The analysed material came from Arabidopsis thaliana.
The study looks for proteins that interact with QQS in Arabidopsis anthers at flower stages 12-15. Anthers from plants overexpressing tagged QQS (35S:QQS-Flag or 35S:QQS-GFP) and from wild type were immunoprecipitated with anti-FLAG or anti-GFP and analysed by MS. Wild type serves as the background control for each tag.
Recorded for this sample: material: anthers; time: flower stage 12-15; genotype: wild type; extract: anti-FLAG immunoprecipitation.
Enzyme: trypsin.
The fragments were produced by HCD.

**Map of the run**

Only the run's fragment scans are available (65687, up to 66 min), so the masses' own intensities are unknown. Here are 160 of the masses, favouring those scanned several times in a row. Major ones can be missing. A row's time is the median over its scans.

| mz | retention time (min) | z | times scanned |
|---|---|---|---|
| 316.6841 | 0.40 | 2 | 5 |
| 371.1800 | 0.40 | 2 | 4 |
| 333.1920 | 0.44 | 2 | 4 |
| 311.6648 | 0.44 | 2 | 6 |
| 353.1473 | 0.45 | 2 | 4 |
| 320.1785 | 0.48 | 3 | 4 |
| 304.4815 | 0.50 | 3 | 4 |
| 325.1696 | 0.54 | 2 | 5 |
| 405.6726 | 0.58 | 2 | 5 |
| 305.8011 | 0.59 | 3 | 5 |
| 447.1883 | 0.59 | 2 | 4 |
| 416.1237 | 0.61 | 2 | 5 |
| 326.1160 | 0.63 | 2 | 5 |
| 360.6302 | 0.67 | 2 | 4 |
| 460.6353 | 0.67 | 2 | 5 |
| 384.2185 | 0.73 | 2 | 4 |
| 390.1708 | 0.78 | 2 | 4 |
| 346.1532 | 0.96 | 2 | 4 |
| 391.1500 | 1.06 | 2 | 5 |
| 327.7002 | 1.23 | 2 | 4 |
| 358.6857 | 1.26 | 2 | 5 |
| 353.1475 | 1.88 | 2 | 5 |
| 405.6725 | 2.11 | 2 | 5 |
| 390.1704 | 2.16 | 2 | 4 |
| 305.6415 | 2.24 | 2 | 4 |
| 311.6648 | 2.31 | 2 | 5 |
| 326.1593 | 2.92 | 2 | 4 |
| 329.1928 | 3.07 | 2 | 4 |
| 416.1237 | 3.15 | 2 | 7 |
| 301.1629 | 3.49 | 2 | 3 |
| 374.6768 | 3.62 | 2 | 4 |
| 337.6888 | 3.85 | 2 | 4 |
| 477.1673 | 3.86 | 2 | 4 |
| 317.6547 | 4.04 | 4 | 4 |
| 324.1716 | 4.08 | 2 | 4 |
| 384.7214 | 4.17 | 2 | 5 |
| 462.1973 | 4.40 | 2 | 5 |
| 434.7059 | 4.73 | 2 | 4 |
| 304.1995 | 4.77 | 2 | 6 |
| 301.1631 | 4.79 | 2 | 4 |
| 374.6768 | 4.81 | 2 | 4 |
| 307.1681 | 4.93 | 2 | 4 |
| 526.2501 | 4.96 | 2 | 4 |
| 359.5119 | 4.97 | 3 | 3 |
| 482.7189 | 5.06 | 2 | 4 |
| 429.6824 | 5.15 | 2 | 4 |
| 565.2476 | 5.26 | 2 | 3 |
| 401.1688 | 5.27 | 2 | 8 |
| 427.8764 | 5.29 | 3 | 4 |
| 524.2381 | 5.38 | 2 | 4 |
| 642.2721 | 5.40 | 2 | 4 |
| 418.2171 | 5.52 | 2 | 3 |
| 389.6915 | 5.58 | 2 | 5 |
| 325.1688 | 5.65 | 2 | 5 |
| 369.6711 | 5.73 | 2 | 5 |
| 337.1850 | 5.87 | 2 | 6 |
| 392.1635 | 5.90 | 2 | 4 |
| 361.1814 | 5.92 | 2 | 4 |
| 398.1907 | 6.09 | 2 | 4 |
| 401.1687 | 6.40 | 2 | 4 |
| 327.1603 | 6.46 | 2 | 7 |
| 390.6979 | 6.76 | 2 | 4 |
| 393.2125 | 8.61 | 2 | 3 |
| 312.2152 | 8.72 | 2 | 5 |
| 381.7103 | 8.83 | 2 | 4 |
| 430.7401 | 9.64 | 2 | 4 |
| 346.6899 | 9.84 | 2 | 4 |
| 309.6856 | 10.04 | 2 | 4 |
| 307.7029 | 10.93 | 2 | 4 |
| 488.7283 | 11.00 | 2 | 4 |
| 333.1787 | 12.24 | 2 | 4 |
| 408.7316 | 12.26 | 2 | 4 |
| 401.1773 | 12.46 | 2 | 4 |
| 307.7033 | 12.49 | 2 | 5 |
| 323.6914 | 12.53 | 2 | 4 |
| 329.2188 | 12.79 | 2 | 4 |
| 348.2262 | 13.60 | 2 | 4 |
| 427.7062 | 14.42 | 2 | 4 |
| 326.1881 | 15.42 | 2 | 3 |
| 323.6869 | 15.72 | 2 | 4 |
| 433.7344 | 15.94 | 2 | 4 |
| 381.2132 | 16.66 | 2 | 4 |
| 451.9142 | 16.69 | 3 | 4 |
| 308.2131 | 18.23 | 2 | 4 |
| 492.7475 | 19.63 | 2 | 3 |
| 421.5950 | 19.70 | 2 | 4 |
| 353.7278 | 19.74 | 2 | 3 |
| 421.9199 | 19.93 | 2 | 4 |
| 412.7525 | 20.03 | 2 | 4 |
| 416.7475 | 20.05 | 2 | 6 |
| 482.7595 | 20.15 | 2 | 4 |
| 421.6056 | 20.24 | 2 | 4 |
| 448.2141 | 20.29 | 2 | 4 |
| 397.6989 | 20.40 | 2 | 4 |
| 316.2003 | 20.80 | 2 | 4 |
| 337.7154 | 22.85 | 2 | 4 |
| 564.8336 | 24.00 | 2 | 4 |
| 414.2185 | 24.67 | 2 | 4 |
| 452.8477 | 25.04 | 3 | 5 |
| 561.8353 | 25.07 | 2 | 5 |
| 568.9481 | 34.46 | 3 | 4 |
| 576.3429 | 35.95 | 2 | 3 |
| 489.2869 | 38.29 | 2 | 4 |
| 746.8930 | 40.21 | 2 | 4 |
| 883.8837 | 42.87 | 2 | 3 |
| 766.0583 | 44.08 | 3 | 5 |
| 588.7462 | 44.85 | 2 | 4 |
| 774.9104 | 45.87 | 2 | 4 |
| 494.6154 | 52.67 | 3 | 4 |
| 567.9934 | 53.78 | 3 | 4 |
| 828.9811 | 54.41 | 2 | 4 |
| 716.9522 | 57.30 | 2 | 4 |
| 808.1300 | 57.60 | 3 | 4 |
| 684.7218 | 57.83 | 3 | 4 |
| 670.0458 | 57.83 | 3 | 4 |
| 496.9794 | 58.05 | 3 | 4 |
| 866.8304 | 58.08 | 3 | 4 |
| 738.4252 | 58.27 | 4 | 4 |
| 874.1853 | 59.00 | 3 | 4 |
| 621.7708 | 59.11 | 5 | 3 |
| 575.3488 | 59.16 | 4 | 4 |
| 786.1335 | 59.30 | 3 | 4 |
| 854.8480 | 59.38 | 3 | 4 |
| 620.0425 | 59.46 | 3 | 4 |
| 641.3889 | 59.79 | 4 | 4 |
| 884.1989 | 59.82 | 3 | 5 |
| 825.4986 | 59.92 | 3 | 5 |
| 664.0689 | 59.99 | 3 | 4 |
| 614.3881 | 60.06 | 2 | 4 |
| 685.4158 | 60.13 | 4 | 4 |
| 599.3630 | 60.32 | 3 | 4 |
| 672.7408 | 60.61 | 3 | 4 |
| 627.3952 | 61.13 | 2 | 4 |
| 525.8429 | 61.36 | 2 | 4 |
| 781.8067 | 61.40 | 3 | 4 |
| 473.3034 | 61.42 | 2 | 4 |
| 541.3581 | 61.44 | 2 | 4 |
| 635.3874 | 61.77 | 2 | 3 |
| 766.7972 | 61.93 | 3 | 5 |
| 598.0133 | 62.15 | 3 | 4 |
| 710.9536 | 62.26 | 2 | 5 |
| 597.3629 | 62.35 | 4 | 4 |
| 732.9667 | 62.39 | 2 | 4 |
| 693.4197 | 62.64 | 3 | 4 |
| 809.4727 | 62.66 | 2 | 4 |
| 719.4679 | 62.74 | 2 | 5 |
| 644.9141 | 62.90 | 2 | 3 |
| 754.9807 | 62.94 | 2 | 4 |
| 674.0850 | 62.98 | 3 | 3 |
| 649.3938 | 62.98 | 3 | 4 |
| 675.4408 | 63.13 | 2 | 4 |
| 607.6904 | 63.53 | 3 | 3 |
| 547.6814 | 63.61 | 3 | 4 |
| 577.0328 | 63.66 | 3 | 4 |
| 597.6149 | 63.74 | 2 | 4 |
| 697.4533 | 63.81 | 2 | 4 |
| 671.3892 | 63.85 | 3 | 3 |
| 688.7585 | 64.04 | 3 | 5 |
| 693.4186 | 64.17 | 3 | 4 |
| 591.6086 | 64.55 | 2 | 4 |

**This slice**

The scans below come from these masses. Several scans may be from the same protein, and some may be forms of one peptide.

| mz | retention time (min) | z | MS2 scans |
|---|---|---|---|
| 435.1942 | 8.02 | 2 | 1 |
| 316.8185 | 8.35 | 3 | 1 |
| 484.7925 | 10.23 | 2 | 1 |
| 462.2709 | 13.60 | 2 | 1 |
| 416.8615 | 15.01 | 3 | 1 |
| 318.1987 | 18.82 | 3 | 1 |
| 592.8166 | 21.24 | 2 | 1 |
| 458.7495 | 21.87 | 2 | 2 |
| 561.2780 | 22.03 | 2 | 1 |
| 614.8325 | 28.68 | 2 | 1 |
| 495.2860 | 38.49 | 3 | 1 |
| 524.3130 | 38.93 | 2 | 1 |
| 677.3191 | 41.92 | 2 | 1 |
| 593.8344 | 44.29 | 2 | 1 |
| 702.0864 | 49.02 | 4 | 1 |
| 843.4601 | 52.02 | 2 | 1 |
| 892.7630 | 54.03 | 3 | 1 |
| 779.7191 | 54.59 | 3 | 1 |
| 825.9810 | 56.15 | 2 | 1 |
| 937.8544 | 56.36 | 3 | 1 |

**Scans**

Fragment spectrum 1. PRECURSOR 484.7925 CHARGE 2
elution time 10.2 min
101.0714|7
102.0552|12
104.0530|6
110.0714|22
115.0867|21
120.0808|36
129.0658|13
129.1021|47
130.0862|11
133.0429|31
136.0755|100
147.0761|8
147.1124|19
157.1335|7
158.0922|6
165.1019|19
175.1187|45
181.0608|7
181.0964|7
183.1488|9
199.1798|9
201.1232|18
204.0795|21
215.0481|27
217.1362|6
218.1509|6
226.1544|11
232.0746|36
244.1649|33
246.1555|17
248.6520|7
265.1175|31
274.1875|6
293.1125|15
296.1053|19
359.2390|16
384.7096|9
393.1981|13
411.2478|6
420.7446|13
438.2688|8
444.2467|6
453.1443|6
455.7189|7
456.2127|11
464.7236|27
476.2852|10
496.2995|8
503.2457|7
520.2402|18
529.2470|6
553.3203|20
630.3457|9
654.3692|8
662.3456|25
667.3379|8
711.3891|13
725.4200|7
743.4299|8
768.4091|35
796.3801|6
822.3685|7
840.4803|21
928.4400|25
Ions assigned:
- 129.1021: y1-H2O
- 244.1649: y2
- 840.4803: y8
- 147.1124: y1
- 420.7446: y8(2+)
- 102.0552: Imm-E
- 130.0862: y1-NH3
- 226.1544: b2
- 630.3457: y6
- 743.4299: y7
- 725.4200: b7
Potential peptides: {"KPIEVSAPK": "highly likely"}
Source protein: MOB kinase activator-like 1A (MOB1A, Q9FHI1) (or a close relative)
Likely also present: AC(cam)YEC(cam)GGTGHLAR (3+), giving y1 175.1187, b2 232.0746, y2 246.1555, y3 359.2390, y4 496.2995, y5 553.3203, y6 654.3692, y7 711.3891, y8 768.4091, y9 928.4400

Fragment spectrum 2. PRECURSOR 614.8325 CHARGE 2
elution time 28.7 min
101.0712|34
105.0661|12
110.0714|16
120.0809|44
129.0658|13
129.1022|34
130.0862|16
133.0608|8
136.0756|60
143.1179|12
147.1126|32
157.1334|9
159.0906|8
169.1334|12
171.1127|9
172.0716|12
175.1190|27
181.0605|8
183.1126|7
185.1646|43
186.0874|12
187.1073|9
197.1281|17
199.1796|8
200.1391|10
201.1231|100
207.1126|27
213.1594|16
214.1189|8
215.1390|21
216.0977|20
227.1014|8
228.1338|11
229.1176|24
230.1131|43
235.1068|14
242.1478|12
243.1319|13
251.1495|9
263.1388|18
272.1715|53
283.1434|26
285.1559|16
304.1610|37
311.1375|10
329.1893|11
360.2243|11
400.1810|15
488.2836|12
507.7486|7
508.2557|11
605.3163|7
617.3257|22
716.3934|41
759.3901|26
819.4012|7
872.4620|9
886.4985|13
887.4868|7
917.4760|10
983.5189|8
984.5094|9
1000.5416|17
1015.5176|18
Ions assigned:
- 201.1231: a2
- 716.3934: y6
- 101.0712: Imm-Q
- 129.1022: y1-H2O
- 147.1126: y1
- 229.1176: b2
- 617.3257: y5
- 1000.5416: y9
- 285.1559: internal ING
- 130.0862: y1-NH3
- 400.1810: b4
- 886.4985: y8
- 488.2836: y4
- 360.2243: y3
- 983.5189: y9-NH3
Potential peptides: {"DINGLVEQNVK": "almost certain"}
Source protein: Nuclear-pore anchor (NUA, A4GSN8)

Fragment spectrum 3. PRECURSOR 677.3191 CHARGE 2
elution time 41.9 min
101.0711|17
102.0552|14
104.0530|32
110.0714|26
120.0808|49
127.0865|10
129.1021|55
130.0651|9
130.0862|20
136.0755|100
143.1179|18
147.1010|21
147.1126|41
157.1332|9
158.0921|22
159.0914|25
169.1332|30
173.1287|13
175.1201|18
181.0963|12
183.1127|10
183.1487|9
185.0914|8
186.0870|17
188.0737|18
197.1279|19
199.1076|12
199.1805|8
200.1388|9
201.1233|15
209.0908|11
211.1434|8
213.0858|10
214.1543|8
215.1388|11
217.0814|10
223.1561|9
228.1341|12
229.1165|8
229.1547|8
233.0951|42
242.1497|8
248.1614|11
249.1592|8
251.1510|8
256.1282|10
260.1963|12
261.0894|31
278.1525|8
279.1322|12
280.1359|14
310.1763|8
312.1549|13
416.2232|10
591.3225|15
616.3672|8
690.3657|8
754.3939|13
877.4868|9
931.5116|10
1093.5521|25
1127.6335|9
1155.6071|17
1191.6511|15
Ions assigned:
- 129.1021: y1-H2O
- 120.0808: Imm-F
- 233.0951: a2
- 147.1126: y1
- 104.0530: Imm-M
- 261.0894: b2
- 1093.5521: y9
- 130.0862: y1-NH3
- 102.0552: Imm-E
- 260.1963: y2
- 877.4868: y7
- 616.3672: y5
Potential peptides: {"MESENFENLLK": "almost certain"}
Source protein: Nuclear-pore anchor (NUA, A4GSN8)

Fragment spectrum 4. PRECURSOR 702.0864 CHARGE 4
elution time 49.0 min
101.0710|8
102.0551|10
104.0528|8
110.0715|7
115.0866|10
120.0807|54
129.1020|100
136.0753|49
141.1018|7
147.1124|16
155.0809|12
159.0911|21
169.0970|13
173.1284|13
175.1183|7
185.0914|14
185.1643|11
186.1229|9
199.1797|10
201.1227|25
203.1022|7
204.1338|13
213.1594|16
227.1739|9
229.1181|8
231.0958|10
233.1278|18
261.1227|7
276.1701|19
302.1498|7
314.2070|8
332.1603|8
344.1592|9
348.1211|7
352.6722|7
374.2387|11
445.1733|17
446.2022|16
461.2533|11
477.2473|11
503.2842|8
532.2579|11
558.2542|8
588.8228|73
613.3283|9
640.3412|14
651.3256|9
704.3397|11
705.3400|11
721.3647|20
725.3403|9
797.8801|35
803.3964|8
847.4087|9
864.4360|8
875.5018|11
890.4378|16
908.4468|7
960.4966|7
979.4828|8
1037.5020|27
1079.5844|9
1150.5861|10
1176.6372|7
Ions assigned:
- 129.1020: y1-H2O
- 120.0807: Imm-F
- 136.0753: Imm-Y
- 797.8801: y14(2+)
- 1037.5020: y9
- 721.3647: b6
- 276.1701: b2
- 445.1733: internal EPSM
- 890.4378: y8
- 446.2022: internal PAYN
- 147.1124: y1
- 640.3412: y6
- 204.1338: y2
- 374.2387: y4
- 532.2579: y14(3+)
- 704.3397: b6-NH3
- 102.0551: Imm-E
- 1150.5861: y10
- 186.1229: y2-H2O
- 332.1603: internal PAY
- 803.3964: y7
- 503.2842: y5
- 558.2542: internal PSMEI
- 104.0528: Imm-M
- 348.1211: internal SME
- 352.6722: b6-NH3(2+)
- 110.0715: Imm-H
Potential peptides: {"FKPAYNPYTEPSMEIFSYHEGLGK": "almost certain"}
Source protein: Phenylalanine--tRNA ligase alpha subunit, cytoplasmic (At4g39280, Q9T034)

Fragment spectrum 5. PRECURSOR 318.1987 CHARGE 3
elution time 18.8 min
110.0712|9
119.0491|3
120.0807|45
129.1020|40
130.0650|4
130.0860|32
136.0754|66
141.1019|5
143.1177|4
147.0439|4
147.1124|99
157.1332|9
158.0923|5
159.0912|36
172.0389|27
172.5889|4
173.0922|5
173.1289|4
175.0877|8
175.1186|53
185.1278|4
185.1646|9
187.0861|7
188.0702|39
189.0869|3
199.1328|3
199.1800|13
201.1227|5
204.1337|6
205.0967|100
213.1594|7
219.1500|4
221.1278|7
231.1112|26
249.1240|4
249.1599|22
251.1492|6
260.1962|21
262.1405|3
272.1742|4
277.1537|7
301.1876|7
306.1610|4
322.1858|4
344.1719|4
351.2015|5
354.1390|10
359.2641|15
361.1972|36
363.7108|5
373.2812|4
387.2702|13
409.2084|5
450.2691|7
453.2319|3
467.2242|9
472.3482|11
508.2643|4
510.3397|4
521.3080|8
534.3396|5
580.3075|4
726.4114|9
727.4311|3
Ions assigned:
- 147.1124: y1
- 129.1020: y1-H2O
- 130.0860: y1-NH3
- 260.1962: y2
- 199.1800: a2
- 354.1390: internal SEH
- 110.0712: Imm-H
- 726.4114: y6
- 467.2242: internal ISEH
- 363.7108: y6(2+)
- 580.3075: b5
- 510.3397: y4
- 373.2812: y3
Potential peptides: {"IISEHLLK": "almost certain"}
Source protein: Nuclear-pore anchor (NUA, A4GSN8)

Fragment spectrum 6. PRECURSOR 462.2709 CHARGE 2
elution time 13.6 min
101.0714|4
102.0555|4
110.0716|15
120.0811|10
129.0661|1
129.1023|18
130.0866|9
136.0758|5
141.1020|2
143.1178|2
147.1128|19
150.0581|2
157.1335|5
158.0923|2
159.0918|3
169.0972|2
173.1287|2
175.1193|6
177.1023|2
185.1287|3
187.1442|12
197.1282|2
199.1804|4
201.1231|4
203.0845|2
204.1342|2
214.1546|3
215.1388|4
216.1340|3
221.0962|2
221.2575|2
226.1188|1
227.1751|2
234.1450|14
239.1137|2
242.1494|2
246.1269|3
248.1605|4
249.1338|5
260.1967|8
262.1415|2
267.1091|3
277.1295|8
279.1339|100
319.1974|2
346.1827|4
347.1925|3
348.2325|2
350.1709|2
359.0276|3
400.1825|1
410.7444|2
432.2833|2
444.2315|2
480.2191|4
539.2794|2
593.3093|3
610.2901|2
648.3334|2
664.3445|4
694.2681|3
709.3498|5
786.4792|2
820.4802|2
Ions assigned:
- 147.1128: y1
- 129.1023: y1-H2O
- 110.0716: Imm-H
- 130.0866: y1-NH3
- 260.1967: y2
- 480.2191: b4
- 102.0555: Imm-E
- 664.3445: b6
- 267.1091: b2
- 593.3093: b5
- 786.4792: y7
- 239.1137: a2
Potential peptides: {"HENVIALK": "almost certain"}
Source protein: Mitogen-activated protein kinase 7 (MPK7, Q39027) (or a close relative)

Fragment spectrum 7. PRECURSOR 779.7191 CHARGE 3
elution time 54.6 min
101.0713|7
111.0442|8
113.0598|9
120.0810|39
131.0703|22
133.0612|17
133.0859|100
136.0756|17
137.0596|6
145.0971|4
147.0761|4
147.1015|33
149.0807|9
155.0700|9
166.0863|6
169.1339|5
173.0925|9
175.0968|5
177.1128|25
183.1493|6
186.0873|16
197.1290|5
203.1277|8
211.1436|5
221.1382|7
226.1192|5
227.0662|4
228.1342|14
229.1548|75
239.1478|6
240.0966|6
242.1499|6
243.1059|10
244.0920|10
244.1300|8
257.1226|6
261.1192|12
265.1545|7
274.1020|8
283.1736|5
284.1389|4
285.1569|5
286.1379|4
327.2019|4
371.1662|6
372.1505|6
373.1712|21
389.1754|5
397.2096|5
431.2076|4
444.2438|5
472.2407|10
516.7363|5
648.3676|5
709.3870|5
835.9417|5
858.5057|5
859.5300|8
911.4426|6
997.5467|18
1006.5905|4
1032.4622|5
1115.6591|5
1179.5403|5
Ions assigned:
- 120.0810: Imm-F
- 373.1712: b4
- 133.0612: y1
- 136.0756: Imm-Y
- 261.1192: y2
- 472.2407: b5
- 244.0920: y2-NH3
- 274.1020: internal SGE
- 244.1300: b3
- 101.0713: Imm-Q
- 371.1662: y3-H2O
- 372.1505: y3-NH3
- 389.1754: y3
- 226.1192: b3-H2O
- 444.2438: a5
- 286.1379: internal GEV
- 431.2076: internal PWF
Potential peptides: {"VSGEVPWFGIEQEYTLLQQN": "highly likely"}
Source protein: Glutamine synthetase, chloroplastic/mitochondrial (GLN2, Q43127)

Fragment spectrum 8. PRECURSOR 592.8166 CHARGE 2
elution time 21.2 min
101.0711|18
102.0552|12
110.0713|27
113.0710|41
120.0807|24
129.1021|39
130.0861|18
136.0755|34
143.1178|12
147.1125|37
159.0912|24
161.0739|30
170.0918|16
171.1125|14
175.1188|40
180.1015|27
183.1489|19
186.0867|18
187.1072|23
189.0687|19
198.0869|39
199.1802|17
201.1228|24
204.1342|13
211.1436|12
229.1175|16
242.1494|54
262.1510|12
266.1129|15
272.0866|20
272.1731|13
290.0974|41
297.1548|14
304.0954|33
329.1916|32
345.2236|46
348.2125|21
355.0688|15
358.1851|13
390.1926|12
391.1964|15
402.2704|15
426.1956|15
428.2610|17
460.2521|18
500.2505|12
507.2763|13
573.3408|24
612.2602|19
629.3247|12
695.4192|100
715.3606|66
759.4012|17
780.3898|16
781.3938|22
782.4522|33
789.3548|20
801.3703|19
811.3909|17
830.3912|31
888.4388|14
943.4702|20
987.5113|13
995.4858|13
Ions assigned:
- 695.4192: y7
- 290.0974: b3
- 175.1188: y1
- 782.4522: y8
- 329.1916: y3
- 348.2125: y7(2+)
- 272.0866: b3-H2O
- 428.2610: y4
Potential peptides: {"SSDLSPAVVPGR": "almost certain"}
Source protein: Nuclear-pore anchor (NUA, A4GSN8)

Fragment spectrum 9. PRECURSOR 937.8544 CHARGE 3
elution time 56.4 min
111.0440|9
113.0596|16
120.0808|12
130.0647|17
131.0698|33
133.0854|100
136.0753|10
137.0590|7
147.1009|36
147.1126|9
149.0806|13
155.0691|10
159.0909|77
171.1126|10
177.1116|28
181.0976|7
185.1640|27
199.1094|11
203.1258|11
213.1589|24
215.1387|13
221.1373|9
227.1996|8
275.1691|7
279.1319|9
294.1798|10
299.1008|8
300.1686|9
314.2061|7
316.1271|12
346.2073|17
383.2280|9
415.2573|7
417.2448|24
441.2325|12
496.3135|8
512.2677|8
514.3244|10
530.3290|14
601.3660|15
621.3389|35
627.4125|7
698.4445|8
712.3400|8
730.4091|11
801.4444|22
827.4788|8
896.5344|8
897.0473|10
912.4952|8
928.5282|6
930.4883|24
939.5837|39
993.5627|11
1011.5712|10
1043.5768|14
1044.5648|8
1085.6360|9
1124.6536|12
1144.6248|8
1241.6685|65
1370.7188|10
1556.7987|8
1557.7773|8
Ions assigned:
- 159.0909: Imm-W
- 1241.6685: y12
- 621.3389: y12(2+)
- 185.1640: a2
- 213.1589: b2
- 930.4883: y9
- 417.2448: y4
- 801.4444: y8
- 346.2073: y3
- 601.3660: y6
- 1043.5768: y10
- 530.3290: y5
- 215.1387: internal TL
- 1124.6536: b11-H2O
- 316.1271: internal WE
- 441.2325: internal EPTL
- 730.4091: y7
- 199.1094: internal PT
- 1011.5712: b10-H2O
- 1370.7188: y13
- 171.1126: internal PT-CO
- 514.3244: b5
- 147.1126: y1
- 300.1686: internal LW
- 383.2280: b4-H2O
- 512.2677: internal PTLEA
- 698.4445: b7
- 1144.6248: y11
- 1556.7987: y14
- 496.3135: b5-H2O
- 827.4788: b8
- 415.2573: internal TSLL
- 314.2061: b3
- 627.4125: b6
- 275.1691: y2
- 181.0976: internal PT-H2O
- 928.5282: b9
Potential peptides: {"IVTSLLAETTLLWEPTLEAEALAAQK": "almost certain"}
Source protein: Glutamine synthetase, chloroplastic/mitochondrial (GLN2, Q43127)

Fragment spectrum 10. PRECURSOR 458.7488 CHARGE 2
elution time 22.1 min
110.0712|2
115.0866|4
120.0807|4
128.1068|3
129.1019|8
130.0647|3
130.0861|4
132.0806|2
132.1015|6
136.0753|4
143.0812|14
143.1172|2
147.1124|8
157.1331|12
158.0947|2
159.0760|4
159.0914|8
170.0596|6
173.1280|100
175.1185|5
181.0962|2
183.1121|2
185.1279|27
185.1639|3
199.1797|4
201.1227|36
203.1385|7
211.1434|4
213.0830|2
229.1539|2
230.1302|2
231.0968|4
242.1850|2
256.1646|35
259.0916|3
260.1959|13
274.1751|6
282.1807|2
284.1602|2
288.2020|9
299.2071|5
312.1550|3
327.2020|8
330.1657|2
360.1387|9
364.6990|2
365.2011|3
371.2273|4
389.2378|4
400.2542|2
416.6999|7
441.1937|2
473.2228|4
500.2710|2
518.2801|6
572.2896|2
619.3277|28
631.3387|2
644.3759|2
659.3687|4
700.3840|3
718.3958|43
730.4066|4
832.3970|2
Ions assigned:
- 260.1959: y2
- 147.1124: y1
- 159.0914: Imm-W
- 129.1019: y1-H2O
- 371.2273: y3-NH3
- 130.0861: y1-NH3
- 730.4066: y7
- 659.3687: y6
- 242.1850: y2-H2O
- 230.1302: a2
Potential peptides: {"WADGVQIK": "more likely than not"}
Source protein: MOB kinase activator-like 1A (MOB1A, Q9FHI1) (or a close relative), if the peptide is right

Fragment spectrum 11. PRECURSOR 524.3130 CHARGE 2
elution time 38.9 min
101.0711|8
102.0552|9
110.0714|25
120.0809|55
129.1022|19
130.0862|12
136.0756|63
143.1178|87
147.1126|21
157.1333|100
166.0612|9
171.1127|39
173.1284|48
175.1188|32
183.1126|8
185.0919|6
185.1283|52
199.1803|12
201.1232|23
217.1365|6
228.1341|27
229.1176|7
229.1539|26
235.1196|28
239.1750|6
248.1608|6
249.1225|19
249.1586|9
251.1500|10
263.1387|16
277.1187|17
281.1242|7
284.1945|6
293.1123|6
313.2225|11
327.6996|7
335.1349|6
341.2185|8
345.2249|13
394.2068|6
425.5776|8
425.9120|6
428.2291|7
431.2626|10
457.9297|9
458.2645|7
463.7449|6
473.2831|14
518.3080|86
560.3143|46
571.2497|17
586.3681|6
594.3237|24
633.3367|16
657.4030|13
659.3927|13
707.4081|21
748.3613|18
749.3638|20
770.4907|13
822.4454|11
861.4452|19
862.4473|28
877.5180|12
Ions assigned:
- 143.1178: a2
- 136.0756: Imm-Y
- 171.1127: b2
- 228.1341: b3
- 594.3237: y5
- 707.4081: y6
- 147.1126: y1
- 129.1022: y1-H2O
- 877.5180: y8
- 130.0862: y1-NH3
- 313.2225: a4
- 431.2626: y4
- 341.2185: b4
- 335.1349: internal YGN
- 284.1945: internal LGL
Potential peptides: {"GLGLIYGNIK": "almost certain"}
Source protein: ATP synthase E chain (AN1_LOCUS11362, A0A654F4D6)

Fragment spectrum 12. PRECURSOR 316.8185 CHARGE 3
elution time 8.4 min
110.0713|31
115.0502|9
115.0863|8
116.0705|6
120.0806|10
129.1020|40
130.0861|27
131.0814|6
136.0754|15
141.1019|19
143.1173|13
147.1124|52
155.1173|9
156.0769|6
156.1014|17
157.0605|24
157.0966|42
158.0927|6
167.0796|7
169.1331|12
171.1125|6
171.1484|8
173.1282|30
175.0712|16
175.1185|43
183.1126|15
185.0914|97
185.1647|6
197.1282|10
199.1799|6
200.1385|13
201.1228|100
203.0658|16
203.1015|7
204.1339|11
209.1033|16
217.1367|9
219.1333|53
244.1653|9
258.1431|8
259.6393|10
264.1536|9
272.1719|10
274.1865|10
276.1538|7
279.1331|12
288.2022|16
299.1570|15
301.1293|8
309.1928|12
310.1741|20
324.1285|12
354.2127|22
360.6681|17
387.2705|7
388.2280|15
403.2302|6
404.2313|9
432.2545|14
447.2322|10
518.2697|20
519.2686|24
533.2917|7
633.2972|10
Ions assigned:
- 201.1228: a2
- 147.1124: y1
- 129.1020: y1-H2O
- 110.0713: Imm-H
- 130.0861: y1-NH3
- 518.2697: y4
- 310.1741: y2
- 360.6681: y6(2+)
- 136.0754: Imm-Y
- 324.1285: internal DAH
- 447.2322: y3
- 259.6393: y4(2+)
- 633.2972: y5
Potential peptides: {"DISDAHYK": "almost certain"}
Source protein: Glutamine synthetase, chloroplastic/mitochondrial (GLN2, Q43127)

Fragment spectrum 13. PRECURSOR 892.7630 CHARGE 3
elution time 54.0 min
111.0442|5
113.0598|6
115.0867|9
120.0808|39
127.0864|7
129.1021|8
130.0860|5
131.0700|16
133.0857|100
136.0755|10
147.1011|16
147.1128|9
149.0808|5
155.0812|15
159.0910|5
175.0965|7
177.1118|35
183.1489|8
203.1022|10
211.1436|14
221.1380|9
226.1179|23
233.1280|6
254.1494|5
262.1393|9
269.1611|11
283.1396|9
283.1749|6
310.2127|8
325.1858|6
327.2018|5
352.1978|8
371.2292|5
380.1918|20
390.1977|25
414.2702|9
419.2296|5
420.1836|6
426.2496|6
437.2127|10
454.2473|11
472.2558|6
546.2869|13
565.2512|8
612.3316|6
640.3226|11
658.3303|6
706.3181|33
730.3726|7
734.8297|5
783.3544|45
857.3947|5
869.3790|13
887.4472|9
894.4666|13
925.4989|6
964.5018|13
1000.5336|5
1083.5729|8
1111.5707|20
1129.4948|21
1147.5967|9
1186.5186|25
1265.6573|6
Ions assigned:
- 783.3544: y15(2+)
- 120.0808: Imm-F
- 706.3181: y7
- 1186.5186: y11
- 390.1977: y4
- 1129.4948: y10
- 380.1918: internal PGPQ
- 1111.5707: b10
- 546.2869: y6
- 869.3790: y8
- 964.5018: b9
- 454.2473: b4
- 640.3226: b5
- 437.2127: internal PGPQG
- 136.0755: Imm-Y
- 262.1393: y2
- 147.1128: y1
- 283.1396: internal GPQ
- 129.1021: y1-H2O
- 565.2512: y10(2+)
- 1083.5729: a10
- 612.3316: a5
- 472.2558: internal PVGAF
- 426.2496: a4
- 325.1858: internal PVGA
- 159.0910: Imm-W
- 130.0860: y1-NH3
- 254.1494: internal PVG
- 734.8297: y14(2+)
Potential peptides: {"WPLGWPVGAFPGPQGPYYC(cam)GVGADK": "almost certain"}
Source protein: Glutamine synthetase, chloroplastic/mitochondrial (GLN2, Q43127)

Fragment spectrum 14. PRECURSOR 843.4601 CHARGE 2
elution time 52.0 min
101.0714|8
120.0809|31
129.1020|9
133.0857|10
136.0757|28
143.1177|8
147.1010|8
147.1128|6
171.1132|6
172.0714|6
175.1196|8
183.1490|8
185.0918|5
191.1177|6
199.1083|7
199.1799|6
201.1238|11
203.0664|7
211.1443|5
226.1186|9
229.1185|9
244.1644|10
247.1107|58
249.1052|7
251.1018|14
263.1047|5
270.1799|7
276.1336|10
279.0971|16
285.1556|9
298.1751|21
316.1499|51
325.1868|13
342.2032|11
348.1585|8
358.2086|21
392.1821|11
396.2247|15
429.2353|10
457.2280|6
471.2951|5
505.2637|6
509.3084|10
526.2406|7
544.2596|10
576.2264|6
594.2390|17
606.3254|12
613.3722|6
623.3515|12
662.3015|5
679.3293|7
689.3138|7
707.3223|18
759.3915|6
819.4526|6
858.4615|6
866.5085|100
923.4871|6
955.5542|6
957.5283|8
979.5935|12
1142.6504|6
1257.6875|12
Ions assigned:
- 866.5085: y9
- 316.1499: b3
- 136.0757: Imm-Y
- 358.2086: y3
- 707.3223: b6
- 396.2247: internal AINP
- 325.1868: internal INP
- 1257.6875: y12
- 979.5935: y10
- 342.2032: internal DLI
- 392.1821: internal IDY
- 429.2353: b4
- 509.3084: internal PGVAAI
- 244.1644: y2
- 544.2596: b5
- 129.1020: y1-H2O
- 679.3293: a6
- 203.0664: b2
- 689.3138: b6-H2O
- 147.1128: y1
- 613.3722: y6
- 1142.6504: y11
- 457.2280: internal DLID
- 505.2637: internal LIDY
- 471.2951: y4
Potential peptides: {"SDLIDYIPGVAAINPK": "almost certain"}
Source protein: UDP-glycosyltransferase 86A2 (UGT86A2, Q9ZUV0)

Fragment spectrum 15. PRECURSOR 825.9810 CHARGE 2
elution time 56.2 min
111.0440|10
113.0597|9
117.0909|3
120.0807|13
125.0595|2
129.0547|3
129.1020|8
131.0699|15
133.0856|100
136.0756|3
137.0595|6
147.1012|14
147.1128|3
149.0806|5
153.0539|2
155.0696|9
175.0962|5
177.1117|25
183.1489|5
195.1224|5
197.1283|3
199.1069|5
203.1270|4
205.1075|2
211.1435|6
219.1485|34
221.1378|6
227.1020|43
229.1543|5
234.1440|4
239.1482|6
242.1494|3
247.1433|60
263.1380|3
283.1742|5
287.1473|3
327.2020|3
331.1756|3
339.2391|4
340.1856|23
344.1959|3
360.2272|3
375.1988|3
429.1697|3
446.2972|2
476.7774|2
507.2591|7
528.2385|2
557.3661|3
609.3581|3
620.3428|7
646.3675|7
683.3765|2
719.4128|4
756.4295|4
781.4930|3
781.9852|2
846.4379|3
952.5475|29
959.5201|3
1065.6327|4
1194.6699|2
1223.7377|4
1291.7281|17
Ions assigned:
- 247.1433: b2
- 219.1485: a2
- 952.5475: y8
- 340.1856: internal IPE
- 1291.7281: y11
- 120.0807: Imm-F
- 129.1020: y1-H2O
- 620.3428: internal PVFYI
- 507.2591: internal PVFY
- 646.3675: y11(2+)
- 719.4128: internal PVFYIV
- 1065.6327: y9
- 234.1440: y2
- 756.4295: y6
- 360.2272: b3
- 344.1959: internal PVF
- 136.0756: Imm-Y
- 147.1128: y1
- 609.3581: y5
- 446.2972: y4
- 476.7774: y8(2+)
- 683.3765: internal PEIPVF
- 1194.6699: y10
Potential peptides: {"FVIPEIPVFYIVSK": "almost certain"}
Source protein: TPR2 (AXX17_At1g03420, A0A178W7K7)

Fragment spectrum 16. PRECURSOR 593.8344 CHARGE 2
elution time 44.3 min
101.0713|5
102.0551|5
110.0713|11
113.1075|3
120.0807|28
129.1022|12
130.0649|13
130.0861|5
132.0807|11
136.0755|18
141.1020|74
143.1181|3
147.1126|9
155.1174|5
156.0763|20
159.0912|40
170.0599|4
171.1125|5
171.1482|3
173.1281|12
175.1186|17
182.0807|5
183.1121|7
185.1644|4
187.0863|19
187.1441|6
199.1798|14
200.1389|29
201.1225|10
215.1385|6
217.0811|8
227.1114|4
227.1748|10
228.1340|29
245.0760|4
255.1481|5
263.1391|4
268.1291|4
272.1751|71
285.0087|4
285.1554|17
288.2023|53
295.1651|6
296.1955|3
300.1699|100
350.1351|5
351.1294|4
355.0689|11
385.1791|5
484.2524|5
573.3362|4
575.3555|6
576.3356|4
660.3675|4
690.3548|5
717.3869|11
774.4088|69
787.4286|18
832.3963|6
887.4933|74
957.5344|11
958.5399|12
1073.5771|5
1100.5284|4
Ions assigned:
- 300.1699: b2
- 887.4933: y9
- 272.1751: a2
- 774.4088: y8
- 288.2023: y2
- 159.0912: Imm-W
- 228.1340: internal IGG
- 175.1186: y1
- 717.3869: y7
- 1073.5771: y10
- 171.1125: internal IG
- 660.3675: y6
- 573.3362: y5
- 143.1181: internal IG-CO
Potential peptides: {"IWIGGSGIDLR": "almost certain"}
Source protein: Glutamine synthetase, chloroplastic/mitochondrial (GLN2, Q43127)

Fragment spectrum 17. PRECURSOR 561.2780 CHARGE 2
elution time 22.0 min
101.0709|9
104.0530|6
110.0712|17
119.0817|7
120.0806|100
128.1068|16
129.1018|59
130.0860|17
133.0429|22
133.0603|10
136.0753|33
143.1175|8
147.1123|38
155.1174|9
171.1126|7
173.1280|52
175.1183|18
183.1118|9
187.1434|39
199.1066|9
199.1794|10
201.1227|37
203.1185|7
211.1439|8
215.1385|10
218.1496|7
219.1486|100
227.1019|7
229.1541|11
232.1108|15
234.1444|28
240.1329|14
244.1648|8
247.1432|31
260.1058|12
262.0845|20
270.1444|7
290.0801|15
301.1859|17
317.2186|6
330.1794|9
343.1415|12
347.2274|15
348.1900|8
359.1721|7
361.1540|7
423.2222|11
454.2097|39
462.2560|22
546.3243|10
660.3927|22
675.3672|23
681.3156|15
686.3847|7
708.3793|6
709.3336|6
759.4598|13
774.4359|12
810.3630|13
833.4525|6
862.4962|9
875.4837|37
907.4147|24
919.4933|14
Ions assigned:
- 454.2097: y7(2+)
- 187.1434: a2
- 136.0753: Imm-Y
- 907.4147: y7
- 175.1183: y1
- 681.3156: y5
- 810.3630: y6
- 423.2222: b4-H2O
- 215.1385: b2
Potential peptides: {"TLPEDYVER": "almost certain"}
Source protein: Phenylalanine--tRNA ligase alpha subunit, cytoplasmic (At4g39280, Q9T034)

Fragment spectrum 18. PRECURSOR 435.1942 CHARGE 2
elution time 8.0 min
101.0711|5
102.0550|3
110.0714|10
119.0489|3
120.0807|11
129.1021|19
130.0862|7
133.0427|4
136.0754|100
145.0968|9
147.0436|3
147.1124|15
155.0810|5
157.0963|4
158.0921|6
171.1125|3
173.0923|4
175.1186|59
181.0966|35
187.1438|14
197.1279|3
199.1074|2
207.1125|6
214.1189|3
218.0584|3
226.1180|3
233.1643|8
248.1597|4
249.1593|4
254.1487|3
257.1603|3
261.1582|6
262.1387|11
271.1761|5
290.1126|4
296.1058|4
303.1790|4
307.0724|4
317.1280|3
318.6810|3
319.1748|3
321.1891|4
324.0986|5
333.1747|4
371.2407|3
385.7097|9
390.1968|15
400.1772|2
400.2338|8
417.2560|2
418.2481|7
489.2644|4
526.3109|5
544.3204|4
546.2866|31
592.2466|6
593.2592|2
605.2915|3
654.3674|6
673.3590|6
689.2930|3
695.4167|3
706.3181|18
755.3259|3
Relative to scan 13, the neutral mass is about 1806.89 Da lighter. Shared peaks include that scan's y1, y2, y4, y6 and y7.
Ions assigned:
- 136.0754: Imm-Y
- 546.2866: y6
- 129.1021: y1-H2O
- 706.3181: y7
- 390.1968: y4
- 147.1124: y1
- 262.1387: y2
- 130.0862: y1-NH3
- 324.0986: b2
- 333.1747: y3
- 296.1058: a2
- 489.2644: y5
- 133.0427: Imm-C(cam)
- 689.2930: y7-NH3
- 214.1189: internal GVG
- 317.1280: internal C(cam)GV
Potential peptides: {"YC(cam)GVGADK": "almost certain"}
Source protein: Glutamine synthetase, chloroplastic/mitochondrial (GLN2, Q43127) (or a close relative)

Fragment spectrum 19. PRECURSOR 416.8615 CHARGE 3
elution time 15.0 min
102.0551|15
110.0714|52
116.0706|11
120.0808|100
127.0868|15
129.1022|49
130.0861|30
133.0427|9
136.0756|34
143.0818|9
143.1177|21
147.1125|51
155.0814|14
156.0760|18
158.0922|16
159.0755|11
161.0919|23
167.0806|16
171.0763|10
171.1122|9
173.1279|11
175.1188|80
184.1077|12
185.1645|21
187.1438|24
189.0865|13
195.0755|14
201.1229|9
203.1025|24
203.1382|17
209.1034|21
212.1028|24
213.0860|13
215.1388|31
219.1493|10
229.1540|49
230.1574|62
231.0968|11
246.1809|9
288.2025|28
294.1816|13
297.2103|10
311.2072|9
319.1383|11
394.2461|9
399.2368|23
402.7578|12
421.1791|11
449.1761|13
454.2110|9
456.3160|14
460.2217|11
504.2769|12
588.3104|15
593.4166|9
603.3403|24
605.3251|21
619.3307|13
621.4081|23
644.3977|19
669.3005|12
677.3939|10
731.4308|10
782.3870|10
Ions assigned:
- 120.0808: Imm-F
- 110.0714: Imm-H
- 147.1125: y1
- 129.1022: y1-H2O
- 130.0861: y1-NH3
- 102.0551: a1
- 449.1761: b4-H2O
- 294.1816: y2
- 669.3005: y5
- 460.2217: y7(2+)
- 231.0968: a2
- 782.3870: y6
- 454.2110: y3
- 133.0427: Imm-C(cam)
Potential peptides: {"EEAHLNTC(cam)FK": "almost certain"}
Source protein: MOB kinase activator-like 1A (MOB1A, Q9FHI1) (or a close relative)

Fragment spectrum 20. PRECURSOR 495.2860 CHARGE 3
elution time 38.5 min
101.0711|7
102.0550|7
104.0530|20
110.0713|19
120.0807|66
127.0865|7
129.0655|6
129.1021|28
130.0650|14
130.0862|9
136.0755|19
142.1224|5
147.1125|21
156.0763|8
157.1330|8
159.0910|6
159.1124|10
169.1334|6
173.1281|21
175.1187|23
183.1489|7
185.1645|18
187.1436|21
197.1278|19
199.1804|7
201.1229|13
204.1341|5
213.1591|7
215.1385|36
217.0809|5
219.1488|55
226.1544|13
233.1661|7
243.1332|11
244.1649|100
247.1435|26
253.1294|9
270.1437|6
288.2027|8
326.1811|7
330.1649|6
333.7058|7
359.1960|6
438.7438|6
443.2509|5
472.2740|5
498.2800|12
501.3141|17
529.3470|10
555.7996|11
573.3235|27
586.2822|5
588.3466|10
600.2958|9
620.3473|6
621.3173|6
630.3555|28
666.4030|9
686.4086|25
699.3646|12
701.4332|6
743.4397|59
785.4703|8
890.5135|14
Ions assigned:
- 244.1649: y2
- 215.1385: b2
- 129.1021: y1-H2O
- 573.3235: y5
- 686.4086: y6
- 187.1436: a2
- 147.1125: y1
- 197.1278: b2-H2O
- 226.1544: y2-H2O
- 699.3646: b7
- 130.0862: y1-NH3
- 600.2958: b6
- 785.4703: y7
- 102.0550: Imm-E
- 101.0711: Imm-Q
- 330.1649: internal TLD
- 359.1960: y3
- 472.2740: y4
- 443.2509: internal LTLD
Potential peptides: {"ITEQAGVVLTLDPK": "almost certain"}
Source protein: Glutamine synthetase, chloroplastic/mitochondrial (GLN2, Q43127)

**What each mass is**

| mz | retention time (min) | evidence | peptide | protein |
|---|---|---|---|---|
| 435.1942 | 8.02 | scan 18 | YC(cam)GVGADK | GLN2 (or a close relative) |
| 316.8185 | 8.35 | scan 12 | DISDAHYK | GLN2 |
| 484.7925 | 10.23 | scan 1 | KPIEVSAPK | MOB1A (or a close relative) |
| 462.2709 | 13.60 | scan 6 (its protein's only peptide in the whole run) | HENVIALK | MPK7 (or a close relative) (rests on one peptide) |
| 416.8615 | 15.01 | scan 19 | EEAHLNTC(cam)FK | MOB1A (or a close relative) |
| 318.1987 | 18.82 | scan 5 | IISEHLLK | NUA |
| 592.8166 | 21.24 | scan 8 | SSDLSPAVVPGR | NUA |
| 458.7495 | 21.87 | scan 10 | WADGVQIK (uncertain) | MOB1A (or a close relative), if the peptide is right |
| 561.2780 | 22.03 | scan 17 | TLPEDYVER | At4g39280 |
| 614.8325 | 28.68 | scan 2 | DINGLVEQNVK | NUA |
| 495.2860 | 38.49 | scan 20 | ITEQAGVVLTLDPK | GLN2 |
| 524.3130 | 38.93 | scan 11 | GLGLIYGNIK | ATP synthase E chain (A0A654F4D6) |
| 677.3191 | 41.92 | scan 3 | MESENFENLLK | NUA |
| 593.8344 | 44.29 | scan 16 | IWIGGSGIDLR | GLN2 |
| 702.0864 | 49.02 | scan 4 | FKPAYNPYTEPSMEIFSYHEGLGK | At4g39280 |
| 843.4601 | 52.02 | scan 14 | SDLIDYIPGVAAINPK | UGT86A2 |
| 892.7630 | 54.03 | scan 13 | WPLGWPVGAFPGPQGPYYC(cam)GVGADK | GLN2 |
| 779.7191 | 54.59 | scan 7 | VSGEVPWFGIEQEYTLLQQN | GLN2 |
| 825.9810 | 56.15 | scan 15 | FVIPEIPVFYIVSK | TPR2 (A0A178W7K7) |
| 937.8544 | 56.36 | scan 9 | IVTSLLAETTLLWEPTLEAEALAAQK | GLN2 |

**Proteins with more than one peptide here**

- Scans 1 and 19: 2 peptides of MOB kinase activator-like 1A (MOB1A, Q9FHI1). These scans cover residues 105-113 and 175-184 of its 215 residues. Each could also come from a close relative. Scan 10 may belong here too.
- Scans 2, 3, 5 and 8: 4 peptides of Nuclear-pore anchor (NUA, A4GSN8). These scans cover residues 560-567, 570-580, 659-670 and 1307-1317 of its 2093 residues.
- Scans 4 and 17: 2 peptides of Phenylalanine--tRNA ligase alpha subunit, cytoplasmic (At4g39280, Q9T034). These scans cover residues 276-284 and 393-416 of its 485 residues.
- Scans 7, 9, 12, 13, 16, 18 and 20: 7 peptides of Glutamine synthetase, chloroplastic/mitochondrial (GLN2, Q43127). These scans cover residues 82-92, 177-196, 199-223, 228-235, 282-295 and 400-425 of its 430 residues. 1 of the peptides could also come from a close relative.